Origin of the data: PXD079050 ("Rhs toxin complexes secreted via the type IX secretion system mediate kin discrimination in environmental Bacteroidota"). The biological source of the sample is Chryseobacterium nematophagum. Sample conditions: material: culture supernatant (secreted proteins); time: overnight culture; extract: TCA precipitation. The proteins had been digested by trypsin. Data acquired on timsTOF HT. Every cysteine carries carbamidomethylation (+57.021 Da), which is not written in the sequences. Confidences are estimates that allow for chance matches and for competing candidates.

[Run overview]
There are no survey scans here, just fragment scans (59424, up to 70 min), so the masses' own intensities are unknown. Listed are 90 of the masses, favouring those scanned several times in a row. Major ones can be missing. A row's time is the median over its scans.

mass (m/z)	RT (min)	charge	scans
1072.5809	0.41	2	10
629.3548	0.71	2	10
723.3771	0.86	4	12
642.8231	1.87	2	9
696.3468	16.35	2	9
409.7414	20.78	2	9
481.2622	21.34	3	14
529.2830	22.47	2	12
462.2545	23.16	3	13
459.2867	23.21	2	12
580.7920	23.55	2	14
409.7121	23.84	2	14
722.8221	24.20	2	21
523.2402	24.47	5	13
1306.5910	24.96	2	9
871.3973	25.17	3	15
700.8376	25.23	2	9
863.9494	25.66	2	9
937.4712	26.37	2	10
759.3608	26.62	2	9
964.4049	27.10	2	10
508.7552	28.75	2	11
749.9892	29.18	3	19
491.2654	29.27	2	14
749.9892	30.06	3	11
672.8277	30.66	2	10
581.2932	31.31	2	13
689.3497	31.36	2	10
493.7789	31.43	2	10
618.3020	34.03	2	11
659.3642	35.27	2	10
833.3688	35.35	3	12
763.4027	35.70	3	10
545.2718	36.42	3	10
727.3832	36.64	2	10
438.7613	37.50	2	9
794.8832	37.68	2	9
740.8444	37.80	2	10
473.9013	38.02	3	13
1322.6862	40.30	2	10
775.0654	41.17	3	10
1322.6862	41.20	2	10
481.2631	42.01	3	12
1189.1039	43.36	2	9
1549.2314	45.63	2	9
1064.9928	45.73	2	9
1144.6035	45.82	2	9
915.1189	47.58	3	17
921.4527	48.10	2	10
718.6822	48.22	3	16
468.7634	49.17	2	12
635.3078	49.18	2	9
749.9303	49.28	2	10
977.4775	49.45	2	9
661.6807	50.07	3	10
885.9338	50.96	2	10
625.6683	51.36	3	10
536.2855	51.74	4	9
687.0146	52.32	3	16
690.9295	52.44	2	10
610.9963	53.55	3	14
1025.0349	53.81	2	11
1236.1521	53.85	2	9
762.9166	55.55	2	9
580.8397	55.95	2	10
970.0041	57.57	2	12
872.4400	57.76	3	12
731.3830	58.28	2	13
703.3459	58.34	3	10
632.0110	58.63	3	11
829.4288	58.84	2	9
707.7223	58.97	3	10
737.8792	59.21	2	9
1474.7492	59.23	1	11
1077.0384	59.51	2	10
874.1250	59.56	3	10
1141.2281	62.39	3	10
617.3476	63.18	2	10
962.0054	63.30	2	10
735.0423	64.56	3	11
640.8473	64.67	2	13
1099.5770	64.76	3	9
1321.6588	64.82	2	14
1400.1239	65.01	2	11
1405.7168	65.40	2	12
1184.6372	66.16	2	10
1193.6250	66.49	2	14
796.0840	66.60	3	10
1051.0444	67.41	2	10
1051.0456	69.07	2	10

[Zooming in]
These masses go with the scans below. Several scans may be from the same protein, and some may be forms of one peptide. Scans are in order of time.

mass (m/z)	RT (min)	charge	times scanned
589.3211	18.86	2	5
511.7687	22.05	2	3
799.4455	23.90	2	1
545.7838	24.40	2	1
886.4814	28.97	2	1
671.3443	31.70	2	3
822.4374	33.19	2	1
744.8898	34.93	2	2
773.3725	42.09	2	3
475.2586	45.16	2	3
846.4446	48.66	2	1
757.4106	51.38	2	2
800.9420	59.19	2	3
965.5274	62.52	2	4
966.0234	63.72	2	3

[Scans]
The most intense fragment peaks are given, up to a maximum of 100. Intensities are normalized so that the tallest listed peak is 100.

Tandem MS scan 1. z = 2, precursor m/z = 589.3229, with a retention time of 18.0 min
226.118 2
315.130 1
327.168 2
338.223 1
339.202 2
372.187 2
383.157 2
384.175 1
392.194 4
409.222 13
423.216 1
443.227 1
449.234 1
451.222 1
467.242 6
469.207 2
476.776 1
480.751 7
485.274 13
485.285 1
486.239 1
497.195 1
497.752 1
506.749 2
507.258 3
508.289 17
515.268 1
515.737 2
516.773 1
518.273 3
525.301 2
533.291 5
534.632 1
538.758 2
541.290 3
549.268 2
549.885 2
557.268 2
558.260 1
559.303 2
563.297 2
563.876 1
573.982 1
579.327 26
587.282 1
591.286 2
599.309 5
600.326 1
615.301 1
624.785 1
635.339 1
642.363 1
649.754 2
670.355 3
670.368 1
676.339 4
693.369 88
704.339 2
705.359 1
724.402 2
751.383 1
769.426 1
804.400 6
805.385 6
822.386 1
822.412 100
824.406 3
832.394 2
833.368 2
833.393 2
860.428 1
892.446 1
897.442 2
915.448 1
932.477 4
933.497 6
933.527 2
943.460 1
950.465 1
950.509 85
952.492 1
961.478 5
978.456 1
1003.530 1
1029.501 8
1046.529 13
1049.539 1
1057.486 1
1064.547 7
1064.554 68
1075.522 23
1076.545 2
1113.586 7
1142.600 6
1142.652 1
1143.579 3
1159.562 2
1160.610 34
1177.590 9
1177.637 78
Ion assignments: 409.222 [y3 +YAR], 508.289 [y4 +V], 579.327 [y5 +A], 693.369 [y6 +N], 822.412 [y7 +E], 950.509 [y8 +K], 1064.547 [y9 +N], 485.274 [b4], 599.309 [b5 +N], 670.355 [b6 +A], 769.426 [b7 +V], 932.477 [b8 +Y], 1003.530 [b9 +A], 392.194 [y3-17], 676.339 [y6-17], 804.400 [y7-18], 805.385 [y7-17], 467.242 [y8-17(2+)], 1046.529 [y9-18], 338.223 [b3-18], 339.202 [b3-17], 327.168 [b6-17(2+)], 915.448 [b8-17], 642.363 [a6], 1177.637 [precursor], 315.130 [internal-ENA], 372.187 [internal-NKE], 443.227 [internal-KENA]
Leading candidate: INKENAVYAR, confident

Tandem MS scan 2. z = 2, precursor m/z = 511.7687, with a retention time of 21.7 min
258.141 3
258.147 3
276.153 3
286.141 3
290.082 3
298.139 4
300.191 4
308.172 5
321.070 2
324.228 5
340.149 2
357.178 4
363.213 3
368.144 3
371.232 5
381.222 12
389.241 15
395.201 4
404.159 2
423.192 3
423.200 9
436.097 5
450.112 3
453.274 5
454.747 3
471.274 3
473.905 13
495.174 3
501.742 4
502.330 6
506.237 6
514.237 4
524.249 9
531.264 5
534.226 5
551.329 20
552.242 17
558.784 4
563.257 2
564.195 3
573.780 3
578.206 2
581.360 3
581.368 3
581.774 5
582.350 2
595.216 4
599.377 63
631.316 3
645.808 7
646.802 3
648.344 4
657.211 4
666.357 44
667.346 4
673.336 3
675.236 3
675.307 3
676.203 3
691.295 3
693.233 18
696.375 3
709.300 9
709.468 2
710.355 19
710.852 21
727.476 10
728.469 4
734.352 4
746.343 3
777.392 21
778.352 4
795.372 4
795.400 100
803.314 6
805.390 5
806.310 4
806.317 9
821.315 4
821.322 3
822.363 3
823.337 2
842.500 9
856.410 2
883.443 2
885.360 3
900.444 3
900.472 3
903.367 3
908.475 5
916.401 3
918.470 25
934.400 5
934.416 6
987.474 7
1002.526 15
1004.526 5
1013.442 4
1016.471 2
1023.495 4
Ion assignments: 381.222 [y3 +HPK], 551.329 [y5 +GI], 666.357 [y6 +D], 795.400 [y7 +E], 908.475 [y8 +L], 454.747 [y8(2+)], 357.178 [b3 +NLE], 363.213 [y3-18], 648.344 [y6-18], 777.392 [y7-18], 340.149 [b3-17], 286.141 [internal-DGI], 308.172 [internal-GIH], 423.200 [internal-DGIH]
Leading candidate: NLEDGIHPK, confident
Likely interfering peptide: LKECCDKPLLEK/3 at m/z 511.60, with 276.153 [y2], 371.232 [b3], 389.241 [y3], 599.377 [y5], 691.295 [b5], 727.476 [y6], 806.317 [b6], 842.500 [y7], 934.416 [b7], 1002.526 [y8]

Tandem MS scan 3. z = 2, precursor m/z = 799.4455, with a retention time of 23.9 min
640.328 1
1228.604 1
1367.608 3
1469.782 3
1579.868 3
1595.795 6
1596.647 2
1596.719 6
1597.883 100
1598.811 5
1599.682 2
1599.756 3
Ion assignments: 640.328 [y6], 1228.604 [y12], 1469.782 [y14 +KI], 1597.883 [precursor]
Leading candidate: KKIESSTAISTFSAK, tentative

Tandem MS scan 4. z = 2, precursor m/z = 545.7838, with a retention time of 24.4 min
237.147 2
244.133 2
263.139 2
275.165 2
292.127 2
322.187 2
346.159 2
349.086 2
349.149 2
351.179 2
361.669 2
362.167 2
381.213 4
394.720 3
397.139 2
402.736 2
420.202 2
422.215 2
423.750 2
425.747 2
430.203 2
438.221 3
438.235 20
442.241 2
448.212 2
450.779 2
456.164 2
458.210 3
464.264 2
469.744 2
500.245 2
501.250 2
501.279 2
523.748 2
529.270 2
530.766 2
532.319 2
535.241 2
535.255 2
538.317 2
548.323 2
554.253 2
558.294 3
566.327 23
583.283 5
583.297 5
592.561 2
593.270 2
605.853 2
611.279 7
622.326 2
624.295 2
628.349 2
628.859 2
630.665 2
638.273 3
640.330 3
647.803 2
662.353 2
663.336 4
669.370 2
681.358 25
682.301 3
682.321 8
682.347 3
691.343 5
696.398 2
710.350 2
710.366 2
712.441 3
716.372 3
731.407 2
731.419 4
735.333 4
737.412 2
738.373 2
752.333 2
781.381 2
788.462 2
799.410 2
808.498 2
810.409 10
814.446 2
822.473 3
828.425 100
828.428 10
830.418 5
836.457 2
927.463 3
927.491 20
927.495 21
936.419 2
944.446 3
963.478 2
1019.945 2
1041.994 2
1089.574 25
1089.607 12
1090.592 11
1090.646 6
Ion assignments: 381.213 [y3 +YAK], 438.235 [y4 +G], 566.327 [y5 +K], 681.358 [y6 +D], 828.425 [y7 +F], 927.495 [y8 +V], 263.139 [b2 +YV], 710.350 [b6], 944.446 [b8 +YA], 810.409 [y7-18], 292.127 [internal-GYA]
Leading candidate: YVFDKGYAK, confident

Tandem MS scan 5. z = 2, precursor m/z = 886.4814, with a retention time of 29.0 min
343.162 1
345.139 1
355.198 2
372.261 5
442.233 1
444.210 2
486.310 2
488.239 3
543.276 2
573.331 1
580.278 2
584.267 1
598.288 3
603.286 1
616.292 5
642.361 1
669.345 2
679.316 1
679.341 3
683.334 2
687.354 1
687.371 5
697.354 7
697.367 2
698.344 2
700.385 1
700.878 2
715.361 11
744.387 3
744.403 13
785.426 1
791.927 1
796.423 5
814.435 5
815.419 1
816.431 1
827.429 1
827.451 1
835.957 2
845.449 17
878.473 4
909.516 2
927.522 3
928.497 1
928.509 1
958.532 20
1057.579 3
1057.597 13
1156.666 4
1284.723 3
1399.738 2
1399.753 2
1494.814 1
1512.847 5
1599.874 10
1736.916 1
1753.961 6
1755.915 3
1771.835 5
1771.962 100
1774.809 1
Ion assignments: 372.261 [y3 +PKK], 486.310 [y4 +N], 573.331 [y5 +S], 687.371 [y6 +N], 744.403 [y7 +G], 845.449 [y8 +T], 958.532 [y9 +I], 1057.597 [y10 +V], 1156.666 [y11 +V], 1284.723 [y12 +Q], 1399.753 [y13 +D], 700.385 [y13(2+)], 1512.847 [y14 +I], 1599.874 [y15 +S], 835.957 [y16(2+) +A], 488.239 [b5], 616.292 [b6 +Q], 715.361 [b7 +V], 814.435 [b8 +V], 927.522 [b9 +I], 827.429 [y8-18], 1494.814 [y14-18], 791.927 [y15-17(2+)], 827.451 [y16-17(2+)], 355.198 [b4-18], 598.288 [b6-18], 697.354 [b7-18], 698.344 [b7-17], 796.423 [b8-18], 909.516 [b9-18], 1771.962 [precursor], 343.162 [internal-DQV], 442.233 [internal-DQVV], 444.210 [internal-SIDQ]
Leading candidate: TASIDQVVITGNSNPKK, confident

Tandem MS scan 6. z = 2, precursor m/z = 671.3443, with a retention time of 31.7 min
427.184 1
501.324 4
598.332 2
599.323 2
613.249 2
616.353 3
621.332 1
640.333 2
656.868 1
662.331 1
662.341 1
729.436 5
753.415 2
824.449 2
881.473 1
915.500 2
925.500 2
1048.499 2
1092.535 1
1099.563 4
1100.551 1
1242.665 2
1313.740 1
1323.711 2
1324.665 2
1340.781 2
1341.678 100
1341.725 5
Ion assignments: 640.333 [y6], 753.415 [y7 +I], 824.449 [y8 +A], 925.500 [y9 +T], 1099.563 [y11 +SS], 662.341 [precursor-18(2+)]
Leading candidate: IESSTAISTFSAK, fairly confident

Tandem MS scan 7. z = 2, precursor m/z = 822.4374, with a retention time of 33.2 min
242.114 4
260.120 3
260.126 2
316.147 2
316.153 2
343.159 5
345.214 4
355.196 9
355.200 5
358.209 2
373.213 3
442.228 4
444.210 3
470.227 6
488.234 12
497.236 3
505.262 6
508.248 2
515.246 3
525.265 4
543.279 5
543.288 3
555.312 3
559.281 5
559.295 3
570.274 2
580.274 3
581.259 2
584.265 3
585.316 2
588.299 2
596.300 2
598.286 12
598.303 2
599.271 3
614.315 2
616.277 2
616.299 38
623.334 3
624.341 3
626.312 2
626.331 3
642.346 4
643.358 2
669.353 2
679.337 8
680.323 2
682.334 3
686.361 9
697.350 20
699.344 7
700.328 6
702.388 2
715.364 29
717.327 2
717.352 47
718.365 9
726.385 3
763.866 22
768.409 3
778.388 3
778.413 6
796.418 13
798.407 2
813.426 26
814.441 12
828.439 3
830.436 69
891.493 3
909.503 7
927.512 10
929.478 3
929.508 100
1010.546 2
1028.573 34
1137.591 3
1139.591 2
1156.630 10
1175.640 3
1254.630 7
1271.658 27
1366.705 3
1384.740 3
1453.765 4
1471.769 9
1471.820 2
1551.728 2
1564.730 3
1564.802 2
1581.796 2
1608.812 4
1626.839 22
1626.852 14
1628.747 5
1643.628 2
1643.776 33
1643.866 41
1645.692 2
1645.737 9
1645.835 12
Against scan 5, the neutral mass is about 128.09 Da lighter. The peaks in common include scan 5's b5, b6, b7, b8 and b9. Moved by the same mass: scan 5's y6 to 559.281 (y5 here), y8 to 717.352 (y7 here), y9 to 830.436 (y8 here), y10 to 929.508 (y9 here), y12 to 1156.630 (y11 here).
Ion assignments: 358.209 [y3 +NPK], 559.281 [y5 +NS], 717.352 [y7 +TG], 830.436 [y8 +I], 929.508 [y9 +V], 1156.630 [y11 +QV], 1271.658 [y12 +D], 1384.740 [y13 +I], 1471.769 [y14 +S], 260.126 [b3 +TAS], 373.213 [b4 +I], 488.234 [b5 +D], 616.299 [b6 +Q], 715.364 [b7 +V], 814.441 [b8 +V], 927.512 [b9 +I], 1028.573 [b10 +T], 699.344 [y7-18], 700.328 [y7-17], 1139.591 [y11-17], 1254.630 [y12-17], 1453.765 [y14-18], 242.114 [b3-18], 355.196 [b4-18], 470.227 [b5-18], 598.286 [b6-18], 599.271 [b6-17], 697.350 [b7-18], 796.418 [b8-18], 909.503 [b9-18], 1010.546 [b10-18], 345.214 [a4], 588.299 [a6], 813.426 [precursor-18(2+)], 1643.866 [precursor], 316.153 [internal-SID], 343.159 [internal-DQV], 442.228 [internal-DQVV], 444.210 [internal-SIDQ]
Leading candidate: TASIDQVVITGNSNPK, confident

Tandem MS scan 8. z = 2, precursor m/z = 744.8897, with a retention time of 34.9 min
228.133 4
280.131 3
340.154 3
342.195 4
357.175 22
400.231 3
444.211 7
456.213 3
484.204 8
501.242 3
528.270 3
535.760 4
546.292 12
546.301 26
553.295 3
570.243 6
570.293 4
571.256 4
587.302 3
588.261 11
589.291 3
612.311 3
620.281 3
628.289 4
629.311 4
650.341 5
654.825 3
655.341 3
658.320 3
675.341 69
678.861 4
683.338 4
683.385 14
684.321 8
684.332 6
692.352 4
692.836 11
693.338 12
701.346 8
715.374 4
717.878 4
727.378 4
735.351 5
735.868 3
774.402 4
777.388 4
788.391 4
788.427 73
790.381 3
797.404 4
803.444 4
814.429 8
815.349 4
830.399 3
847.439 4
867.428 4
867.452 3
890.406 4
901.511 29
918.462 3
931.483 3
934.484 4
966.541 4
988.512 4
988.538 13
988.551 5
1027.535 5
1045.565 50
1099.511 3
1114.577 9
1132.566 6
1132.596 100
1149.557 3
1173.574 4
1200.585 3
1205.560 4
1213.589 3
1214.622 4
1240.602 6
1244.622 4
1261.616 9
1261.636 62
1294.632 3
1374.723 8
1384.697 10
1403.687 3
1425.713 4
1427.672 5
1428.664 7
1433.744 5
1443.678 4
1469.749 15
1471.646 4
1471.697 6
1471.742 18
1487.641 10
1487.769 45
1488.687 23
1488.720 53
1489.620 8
Ion assignments: 546.301 [y5], 675.341 [y6 +E], 788.427 [y7 +L], 901.511 [y8 +L], 988.538 [y9 +S], 1045.565 [y10 +G], 1132.596 [y11 +S], 1261.636 [y12 +E], 1374.723 [y13 +L], 228.133 [b2 +NL], 357.175 [b3 +E], 444.211 [b4 +S], 588.261 [b6 +GS], 701.346 [b7 +L], 814.429 [b8 +L], 658.320 [y6-17], 1114.577 [y11-18], 1244.622 [y12-17], 678.861 [y13-18(2+)], 340.154 [b3-17], 484.204 [b5-17], 570.243 [b6-18], 683.338 [b7-18], 684.321 [b7-17], 797.404 [b8-17]
Leading candidate: NLESGSLLEGNTVR, confident

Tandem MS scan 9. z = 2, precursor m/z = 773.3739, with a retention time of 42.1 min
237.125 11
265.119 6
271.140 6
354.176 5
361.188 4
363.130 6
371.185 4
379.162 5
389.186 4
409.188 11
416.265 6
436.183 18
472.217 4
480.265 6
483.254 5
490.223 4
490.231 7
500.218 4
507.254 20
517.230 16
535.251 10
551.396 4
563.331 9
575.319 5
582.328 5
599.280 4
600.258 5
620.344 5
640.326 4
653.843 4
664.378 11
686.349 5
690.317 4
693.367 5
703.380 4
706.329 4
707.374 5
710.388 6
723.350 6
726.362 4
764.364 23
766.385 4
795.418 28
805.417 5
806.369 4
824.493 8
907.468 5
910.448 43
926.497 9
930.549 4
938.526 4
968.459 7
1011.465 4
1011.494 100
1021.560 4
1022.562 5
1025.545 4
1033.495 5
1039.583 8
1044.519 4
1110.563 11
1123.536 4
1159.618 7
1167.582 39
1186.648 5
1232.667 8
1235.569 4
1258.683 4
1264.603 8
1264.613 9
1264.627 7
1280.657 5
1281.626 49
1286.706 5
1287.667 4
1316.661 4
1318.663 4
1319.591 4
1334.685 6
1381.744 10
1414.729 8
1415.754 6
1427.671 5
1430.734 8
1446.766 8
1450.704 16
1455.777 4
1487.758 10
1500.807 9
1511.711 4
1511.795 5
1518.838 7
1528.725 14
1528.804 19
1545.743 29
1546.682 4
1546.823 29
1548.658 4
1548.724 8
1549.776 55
Ion assignments: 416.265 [y3 +LQR], 563.331 [y4 +F], 664.378 [y5 +T], 795.418 [y6 +M], 910.448 [y7 +D], 1011.494 [y8 +T], 1110.563 [y9 +V], 1167.582 [y10 +G], 1281.626 [y11 +N], 265.119 [b2 +TY], 379.162 [b3 +N], 436.183 [b4 +G], 535.251 [b5 +V], 1264.603 [y11-17], 1427.671 [y12-17], 237.125 [a2], 507.254 [a5], 764.364 [precursor-18(2+)], 1545.743 [precursor], 271.140 [internal-NGV]
Leading candidate: TYNGVTDMTFLQR, confident

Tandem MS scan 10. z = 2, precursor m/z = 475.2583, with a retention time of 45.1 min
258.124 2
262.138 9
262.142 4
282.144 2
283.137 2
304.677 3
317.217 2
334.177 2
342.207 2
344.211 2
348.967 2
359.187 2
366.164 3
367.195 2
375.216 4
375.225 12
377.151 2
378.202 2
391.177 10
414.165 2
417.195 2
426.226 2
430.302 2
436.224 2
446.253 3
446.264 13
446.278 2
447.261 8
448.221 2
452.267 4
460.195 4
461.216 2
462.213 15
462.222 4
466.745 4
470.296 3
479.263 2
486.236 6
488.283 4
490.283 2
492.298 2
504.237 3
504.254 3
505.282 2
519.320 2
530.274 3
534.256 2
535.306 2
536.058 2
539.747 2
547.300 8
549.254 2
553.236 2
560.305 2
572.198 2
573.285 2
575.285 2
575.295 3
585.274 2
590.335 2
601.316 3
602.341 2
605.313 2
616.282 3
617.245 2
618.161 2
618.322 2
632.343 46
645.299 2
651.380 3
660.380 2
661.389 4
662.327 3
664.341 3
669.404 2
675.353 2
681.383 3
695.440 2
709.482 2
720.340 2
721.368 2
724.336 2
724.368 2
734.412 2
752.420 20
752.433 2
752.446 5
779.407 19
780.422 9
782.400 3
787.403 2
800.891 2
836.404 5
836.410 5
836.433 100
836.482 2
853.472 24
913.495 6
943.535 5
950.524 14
Ion assignments: 262.138 [y2 +DK], 375.225 [y3 +I], 446.264 [y4 +A], 632.343 [y5 +W], 779.407 [y6 +F], 836.433 [y7 +G], 504.254 [b4], 575.295 [b5 +A], 547.300 [a5], 466.745 [precursor-17(2+)], 258.124 [internal-WA], 391.177 [internal-GFW], 462.213 [internal-GFWA], 486.236 [internal-WAID]
Leading candidate: LGFWAIDK, confident

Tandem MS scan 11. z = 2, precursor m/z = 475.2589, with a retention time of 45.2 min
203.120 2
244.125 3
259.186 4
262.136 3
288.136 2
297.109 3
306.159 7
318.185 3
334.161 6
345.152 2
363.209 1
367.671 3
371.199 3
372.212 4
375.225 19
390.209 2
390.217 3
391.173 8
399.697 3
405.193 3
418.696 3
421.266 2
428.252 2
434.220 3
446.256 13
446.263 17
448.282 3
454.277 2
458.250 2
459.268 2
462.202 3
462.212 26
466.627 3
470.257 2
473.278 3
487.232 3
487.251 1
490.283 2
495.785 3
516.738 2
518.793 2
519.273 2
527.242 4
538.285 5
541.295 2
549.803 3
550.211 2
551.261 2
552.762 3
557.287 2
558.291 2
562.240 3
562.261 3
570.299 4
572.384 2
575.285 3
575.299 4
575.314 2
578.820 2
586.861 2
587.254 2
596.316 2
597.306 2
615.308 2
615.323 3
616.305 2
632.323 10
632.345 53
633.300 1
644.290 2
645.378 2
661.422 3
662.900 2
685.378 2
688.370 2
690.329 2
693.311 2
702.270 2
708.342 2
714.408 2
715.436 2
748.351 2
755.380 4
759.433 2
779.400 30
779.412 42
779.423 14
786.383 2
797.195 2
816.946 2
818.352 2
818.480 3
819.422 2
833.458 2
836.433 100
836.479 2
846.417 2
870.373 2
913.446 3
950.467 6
The same precursor as scan 10 and at about the same time. Recurring here: scan 10's b5, y2, y3, y4, y5, y6 and y7.
Ion assignments: 262.136 [y2 +DK], 375.225 [y3 +I], 446.263 [y4 +A], 632.345 [y5 +W], 779.412 [y6 +F], 390.209 [y6(2+)], 836.433 [y7 +G], 318.185 [b3 +LGF], 575.299 [b5 +WA], 428.252 [y4-18], 615.308 [y5-17], 557.287 [b5-18], 405.193 [internal-FWA], 462.212 [internal-GFWA]
Leading candidate: LGFWAIDK, confident

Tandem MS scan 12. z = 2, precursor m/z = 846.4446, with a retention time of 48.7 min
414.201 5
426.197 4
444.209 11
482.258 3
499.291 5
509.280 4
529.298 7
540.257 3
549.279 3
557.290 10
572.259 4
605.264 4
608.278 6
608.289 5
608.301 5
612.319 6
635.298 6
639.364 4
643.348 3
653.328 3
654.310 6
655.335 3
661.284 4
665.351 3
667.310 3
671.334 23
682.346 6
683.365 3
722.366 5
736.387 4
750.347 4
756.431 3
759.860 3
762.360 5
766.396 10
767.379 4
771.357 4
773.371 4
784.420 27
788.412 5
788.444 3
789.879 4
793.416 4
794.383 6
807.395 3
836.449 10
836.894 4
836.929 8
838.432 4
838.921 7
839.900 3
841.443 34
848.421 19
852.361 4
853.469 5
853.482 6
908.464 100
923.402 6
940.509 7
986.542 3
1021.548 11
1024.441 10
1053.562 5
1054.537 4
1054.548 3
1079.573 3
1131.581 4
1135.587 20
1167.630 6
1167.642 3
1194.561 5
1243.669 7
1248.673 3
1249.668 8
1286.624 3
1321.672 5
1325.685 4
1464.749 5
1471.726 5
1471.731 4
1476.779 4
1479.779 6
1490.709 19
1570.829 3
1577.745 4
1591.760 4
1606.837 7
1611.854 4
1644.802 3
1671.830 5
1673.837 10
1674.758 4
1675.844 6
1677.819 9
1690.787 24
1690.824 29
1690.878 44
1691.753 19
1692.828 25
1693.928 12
Ion assignments: 612.319 [y6], 908.464 [y9 +PQA], 1021.548 [y10 +I], 1135.587 [y11 +N], 1248.673 [y12 +L], 1464.749 [y14 +SQ(+0.98)], 444.209 [b4], 557.290 [b5 +L], 671.334 [b6 +N], 784.420 [b7 +I], 794.383 [y8-17], 426.197 [b4-18], 653.328 [b6-18], 654.310 [b6-17], 529.298 [a5]
Leading candidate: NISQ(+0.98)LNIPQAGGGFFK, leaning; else N(+0.98)ISQLNIPQAGGGFFK, doubtful
The doubt is over which residue is modified.

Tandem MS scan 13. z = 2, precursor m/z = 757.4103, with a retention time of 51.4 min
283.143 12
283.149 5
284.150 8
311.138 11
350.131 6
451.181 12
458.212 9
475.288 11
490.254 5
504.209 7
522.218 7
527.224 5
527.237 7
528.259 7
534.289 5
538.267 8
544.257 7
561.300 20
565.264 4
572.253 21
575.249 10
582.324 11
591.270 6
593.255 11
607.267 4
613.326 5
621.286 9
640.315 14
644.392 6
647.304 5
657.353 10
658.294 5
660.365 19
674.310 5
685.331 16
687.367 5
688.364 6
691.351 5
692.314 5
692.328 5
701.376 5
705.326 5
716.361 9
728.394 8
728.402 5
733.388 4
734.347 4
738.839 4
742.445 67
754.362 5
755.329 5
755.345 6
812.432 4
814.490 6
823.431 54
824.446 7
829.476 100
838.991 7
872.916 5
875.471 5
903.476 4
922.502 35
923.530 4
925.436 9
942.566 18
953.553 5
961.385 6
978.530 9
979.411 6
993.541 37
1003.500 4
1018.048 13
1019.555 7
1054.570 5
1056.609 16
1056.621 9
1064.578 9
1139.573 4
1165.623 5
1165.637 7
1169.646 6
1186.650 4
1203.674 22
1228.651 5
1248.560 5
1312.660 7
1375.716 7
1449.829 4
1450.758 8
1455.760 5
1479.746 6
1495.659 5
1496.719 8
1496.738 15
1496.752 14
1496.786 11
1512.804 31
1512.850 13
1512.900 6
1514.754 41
Ion assignments: 475.288 [y4], 742.445 [y7 +PAV], 829.476 [y8 +S], 942.566 [y9 +I], 1056.609 [y10 +N], 1203.674 [y11 +F], 311.138 [b2 +FY], 458.212 [b3 +F], 572.253 [b4 +N], 685.331 [b5 +I], 1186.650 [y11-17], 754.362 [b6-18], 755.345 [b6-17], 283.143 [a2], 544.257 [a4], 538.267 [internal-YFNI]
Leading candidate: FYFNISPAVNITK, confident

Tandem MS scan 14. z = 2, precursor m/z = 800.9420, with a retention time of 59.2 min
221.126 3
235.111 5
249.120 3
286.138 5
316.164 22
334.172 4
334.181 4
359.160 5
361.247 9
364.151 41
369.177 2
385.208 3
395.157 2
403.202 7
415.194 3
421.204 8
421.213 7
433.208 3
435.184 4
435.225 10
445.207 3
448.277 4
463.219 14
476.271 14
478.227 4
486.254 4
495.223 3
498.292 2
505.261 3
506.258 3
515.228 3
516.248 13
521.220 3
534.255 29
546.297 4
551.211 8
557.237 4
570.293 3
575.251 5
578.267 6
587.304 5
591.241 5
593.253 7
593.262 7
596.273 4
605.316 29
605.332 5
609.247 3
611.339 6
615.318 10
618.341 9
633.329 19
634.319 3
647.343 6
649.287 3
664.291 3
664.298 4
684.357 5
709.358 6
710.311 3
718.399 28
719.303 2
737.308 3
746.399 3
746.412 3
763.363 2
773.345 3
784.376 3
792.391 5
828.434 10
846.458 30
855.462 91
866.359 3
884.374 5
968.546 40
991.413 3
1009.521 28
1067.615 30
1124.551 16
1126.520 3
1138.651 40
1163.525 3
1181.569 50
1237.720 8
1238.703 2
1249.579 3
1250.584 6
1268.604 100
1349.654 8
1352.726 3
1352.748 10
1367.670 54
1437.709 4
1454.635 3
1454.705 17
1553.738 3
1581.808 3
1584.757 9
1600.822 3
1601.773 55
Ion assignments: 361.247 [y3 +TLK], 448.277 [y4 +S], 611.339 [y5 +Y], 855.462 [y7 +PF], 968.546 [y8 +I], 1067.615 [y9 +V], 1138.651 [y10 +A], 1237.720 [y11 +V], 1352.748 [y12 +D], 364.151 [b3 +TFD], 463.219 [b4 +V], 534.255 [b5 +A], 633.329 [b6 +V], 746.412 [b7 +I], 445.207 [b4-18], 516.248 [b5-18], 615.318 [b6-18], 221.126 [a2], 435.225 [a4], 506.258 [a5], 605.332 [a6], 286.138 [internal-DVA], 385.208 [internal-DVAV], 433.208 [internal-FDVA], 495.223 [internal-PFYS], 596.273 [internal-PFYST], 709.358 [internal-PFYSTL]
Leading candidate: TFDVAVIPFYSTLK, confident

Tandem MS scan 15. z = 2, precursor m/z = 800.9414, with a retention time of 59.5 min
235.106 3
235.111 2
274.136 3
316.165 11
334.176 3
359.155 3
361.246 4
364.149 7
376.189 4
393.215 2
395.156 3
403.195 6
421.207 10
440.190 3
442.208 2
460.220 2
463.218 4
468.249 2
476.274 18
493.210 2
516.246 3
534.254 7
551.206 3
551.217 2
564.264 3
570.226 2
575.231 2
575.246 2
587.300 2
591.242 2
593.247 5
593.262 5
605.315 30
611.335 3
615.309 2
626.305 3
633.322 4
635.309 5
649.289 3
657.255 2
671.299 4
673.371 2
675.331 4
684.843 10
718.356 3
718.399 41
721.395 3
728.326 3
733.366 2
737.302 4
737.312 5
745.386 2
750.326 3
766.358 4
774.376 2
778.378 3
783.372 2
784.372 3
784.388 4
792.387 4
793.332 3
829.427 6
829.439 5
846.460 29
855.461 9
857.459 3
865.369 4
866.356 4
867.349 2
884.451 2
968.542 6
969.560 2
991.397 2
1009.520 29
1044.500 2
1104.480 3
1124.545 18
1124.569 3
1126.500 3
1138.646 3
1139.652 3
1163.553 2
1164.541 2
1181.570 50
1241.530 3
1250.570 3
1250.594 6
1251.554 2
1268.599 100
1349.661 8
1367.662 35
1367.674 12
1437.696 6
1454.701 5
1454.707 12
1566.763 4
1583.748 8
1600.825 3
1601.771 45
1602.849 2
Same precursor as scan 14 and at about the same time. Shared peaks include that scan's b4, b5, b6, y3, y5, y7, y8 and y10.
Ion assignments: 361.246 [y3 +TLK], 611.335 [y5 +YS], 855.461 [y7 +PF], 968.542 [y8 +I], 1138.646 [y10 +AV], 364.149 [b3 +TFD], 463.218 [b4 +V], 534.254 [b5 +A], 633.322 [b6 +V], 516.246 [b5-18], 615.309 [b6-18], 1139.652 [y10 13C]
Leading candidate: TFDVAVIPFYSTLK, fairly confident

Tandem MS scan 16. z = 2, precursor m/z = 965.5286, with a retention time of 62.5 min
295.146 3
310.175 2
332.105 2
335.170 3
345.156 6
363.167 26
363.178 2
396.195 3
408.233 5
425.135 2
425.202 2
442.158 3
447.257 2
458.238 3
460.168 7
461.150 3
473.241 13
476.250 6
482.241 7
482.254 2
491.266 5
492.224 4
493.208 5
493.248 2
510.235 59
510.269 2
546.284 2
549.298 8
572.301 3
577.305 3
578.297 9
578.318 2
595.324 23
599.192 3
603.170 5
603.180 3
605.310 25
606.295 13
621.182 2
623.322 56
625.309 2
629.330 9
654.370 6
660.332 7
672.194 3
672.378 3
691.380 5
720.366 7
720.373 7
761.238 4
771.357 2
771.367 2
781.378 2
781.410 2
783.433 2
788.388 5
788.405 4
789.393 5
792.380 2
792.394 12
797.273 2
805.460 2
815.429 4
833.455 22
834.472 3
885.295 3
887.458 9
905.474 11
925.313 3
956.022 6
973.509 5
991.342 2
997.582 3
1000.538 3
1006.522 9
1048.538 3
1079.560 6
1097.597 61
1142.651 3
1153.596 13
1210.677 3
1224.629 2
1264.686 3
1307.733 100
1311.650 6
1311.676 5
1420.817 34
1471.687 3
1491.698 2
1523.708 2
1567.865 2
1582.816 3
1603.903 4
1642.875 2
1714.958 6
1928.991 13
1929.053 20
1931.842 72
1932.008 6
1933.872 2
Ion assignments: 546.284 [y5], 660.332 [y6 +N], 788.388 [y7 +Q], 887.458 [y8 +V], 1000.538 [y9 +L], 1097.597 [y10 +P], 549.298 [y10(2+)], 1210.677 [y11 +I], 1307.733 [y12 +P], 654.370 [y12(2+)], 1420.817 [y13 +L], 1714.958 [y15 +FF], 363.167 [b3 +NTF], 510.235 [b4 +F], 623.322 [b5 +L], 720.373 [b6 +P], 833.455 [b7 +I], 1142.651 [b10 +PLV], 771.367 [y7-17], 345.156 [b3-18], 492.224 [b4-18], 493.208 [b4-17], 605.310 [b5-18], 606.295 [b5-17], 335.170 [a3], 482.241 [a4], 595.324 [a5], 805.460 [a7], 295.146 [internal-FF], 396.195 [internal-TFF]
Leading candidate: NTFFLPIPLVQNGNDLK, confident

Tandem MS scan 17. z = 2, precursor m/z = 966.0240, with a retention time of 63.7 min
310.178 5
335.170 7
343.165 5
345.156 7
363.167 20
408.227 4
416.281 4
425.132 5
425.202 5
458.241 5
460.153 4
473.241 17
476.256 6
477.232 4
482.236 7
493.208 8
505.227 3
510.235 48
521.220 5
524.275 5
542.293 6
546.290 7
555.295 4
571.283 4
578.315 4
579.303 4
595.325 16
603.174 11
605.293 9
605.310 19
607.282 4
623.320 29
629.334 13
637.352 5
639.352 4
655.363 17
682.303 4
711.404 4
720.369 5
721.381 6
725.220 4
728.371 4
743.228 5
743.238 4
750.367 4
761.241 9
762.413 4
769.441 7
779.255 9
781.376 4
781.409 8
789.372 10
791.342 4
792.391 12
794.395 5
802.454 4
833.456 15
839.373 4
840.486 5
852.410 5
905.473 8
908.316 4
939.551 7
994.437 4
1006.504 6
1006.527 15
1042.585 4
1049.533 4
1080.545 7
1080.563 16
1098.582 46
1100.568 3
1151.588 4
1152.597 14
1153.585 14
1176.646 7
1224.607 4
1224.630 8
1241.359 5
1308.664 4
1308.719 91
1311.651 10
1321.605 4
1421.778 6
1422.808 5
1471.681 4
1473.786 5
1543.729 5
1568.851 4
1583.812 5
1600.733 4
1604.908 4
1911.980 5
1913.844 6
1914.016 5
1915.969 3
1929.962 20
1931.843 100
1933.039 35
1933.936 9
Against scan 16, this peptide measures about 0.99 Da heavier. Recurring here: scan 16's b3, b4, b5, b6, b7 and y5. Moved by the same mass: that scan's y7 to 789.372, y10 to 1098.582, y12 to 1308.719.
Ion assignments: 546.290 [y5], 789.372 [y7 +QN(+0.98)], 1098.582 [y10 +PLV], 1308.719 [y12 +PI], 711.404 [y13(2+) +L], 363.167 [b3 +NTF], 510.235 [b4 +F], 623.320 [b5 +L], 720.369 [b6 +P], 833.456 [b7 +I], 1080.563 [y10-18], 345.156 [b3-18], 493.208 [b4-17], 605.310 [b5-18], 335.170 [a3], 595.325 [a5], 343.165 [internal-VQN(+0.98)], 408.227 [internal-FFL]
Leading candidate: NTFFLPIPLVQN(+0.98)GNDLK, leaning; else NTFFLPIPLVQ(+0.98)NGNDLK, doubtful
The doubt is over which residue is modified.

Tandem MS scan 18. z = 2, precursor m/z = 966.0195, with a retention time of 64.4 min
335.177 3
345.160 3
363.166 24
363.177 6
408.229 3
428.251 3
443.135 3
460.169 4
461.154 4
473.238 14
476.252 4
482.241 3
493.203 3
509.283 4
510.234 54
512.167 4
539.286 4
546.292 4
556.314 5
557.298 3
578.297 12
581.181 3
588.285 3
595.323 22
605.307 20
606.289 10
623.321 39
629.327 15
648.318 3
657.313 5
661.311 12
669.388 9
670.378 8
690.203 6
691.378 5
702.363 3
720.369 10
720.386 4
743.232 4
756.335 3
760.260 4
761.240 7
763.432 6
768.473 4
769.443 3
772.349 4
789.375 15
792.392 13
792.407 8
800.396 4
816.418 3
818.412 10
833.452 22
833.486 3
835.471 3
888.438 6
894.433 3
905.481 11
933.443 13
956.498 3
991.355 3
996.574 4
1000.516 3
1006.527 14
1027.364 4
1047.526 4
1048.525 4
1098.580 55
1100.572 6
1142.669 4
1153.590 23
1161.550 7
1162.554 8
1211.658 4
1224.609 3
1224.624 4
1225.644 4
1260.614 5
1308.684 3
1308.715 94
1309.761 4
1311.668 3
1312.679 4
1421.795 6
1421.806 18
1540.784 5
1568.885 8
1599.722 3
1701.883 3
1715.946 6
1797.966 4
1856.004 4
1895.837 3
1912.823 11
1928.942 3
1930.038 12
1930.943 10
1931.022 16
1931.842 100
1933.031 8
Compared with scan 16, the neutral mass is about 0.98 Da heavier. The peaks in common include that scan's b3, b4, b5, b6, b7, b10 and y5. Moved by the same mass: scan 16's y6 to 661.311, y7 to 789.375, y8 to 888.438, y10 to 1098.580, y11 to 1211.658.
Ion assignments: 546.292 [y5], 661.311 [y6 +N(+0.98)], 789.375 [y7 +Q], 888.438 [y8 +V], 1098.580 [y10 +PL], 1211.658 [y11 +I], 1308.715 [y12 +P], 1421.795 [y13 +L], 1568.885 [y14 +F], 1715.946 [y15 +F], 363.166 [b3 +NTF], 510.234 [b4 +F], 623.321 [b5 +L], 720.369 [b6 +P], 833.452 [b7 +I], 1142.669 [b10 +PLV], 772.349 [y7-17], 345.160 [b3-18], 493.203 [b4-17], 605.307 [b5-18], 606.289 [b5-17], 702.363 [b6-18], 816.418 [b7-17], 335.177 [a3], 482.241 [a4], 595.323 [a5], 1931.022 [precursor], 408.229 [internal-FFL]
Leading candidate: NTFFLPIPLVQN(+0.98)GNDLK, fairly confident

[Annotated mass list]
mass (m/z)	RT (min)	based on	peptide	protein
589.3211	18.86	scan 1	INKENAVYAR	TonB-dependent receptor (A0A3M7L656)
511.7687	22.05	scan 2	NLEDGIHPK	TonB-dependent receptor (A0A3M7L656)
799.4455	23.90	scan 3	KKIESSTAISTFSAK (uncertain)	TonB-dependent receptor (A0A3M7L656), if the peptide is right
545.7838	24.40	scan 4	YVFDKGYAK	TonB-dependent receptor (A0A3M7L656)
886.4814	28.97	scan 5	TASIDQVVITGNSNPKK	TonB-dependent receptor (A0A3M7L656)
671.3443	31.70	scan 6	IESSTAISTFSAK	TonB-dependent receptor (A0A3M7L656)
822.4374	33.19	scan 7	TASIDQVVITGNSNPK	TonB-dependent receptor (A0A3M7L656)
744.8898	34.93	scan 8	NLESGSLLEGNTVR	TonB-dependent receptor (A0A3M7L656)
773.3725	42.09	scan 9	TYNGVTDMTFLQR	TonB-dependent receptor (A0A3M7L656)
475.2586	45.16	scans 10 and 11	LGFWAIDK	TonB-dependent receptor (A0A3M7L656)
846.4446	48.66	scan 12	NISQ(+0.98)LNIPQAGGGFFK (site uncertain)	TonB-dependent receptor (A0A3M7L656)
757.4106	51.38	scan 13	FYFNISPAVNITK	TonB-dependent receptor (A0A3M7L656)
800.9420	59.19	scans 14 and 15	TFDVAVIPFYSTLK	TonB-dependent receptor (A0A3M7L656)
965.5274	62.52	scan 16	NTFFLPIPLVQNGNDLK	TonB-dependent receptor (A0A3M7L656)
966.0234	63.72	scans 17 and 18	NTFFLPIPLVQN(+0.98)GNDLK	TonB-dependent receptor (A0A3M7L656)

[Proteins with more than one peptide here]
- Scans 1, 2, 4, 5, 6, 7, 8, 9, 10, 11, 12, 13, 14, 15, 16, 17 and 18: 13 peptides of TonB-dependent receptor (D1632_16380, A0A3M7L656). These scans cover residues 32-48, 50-62, 235-243, 253-269, 285-300, 302-310, 386-393, 461-473, 570-579, 623-636, 689-702 and 707-719 of its 809 residues. Scan 3 may belong here too.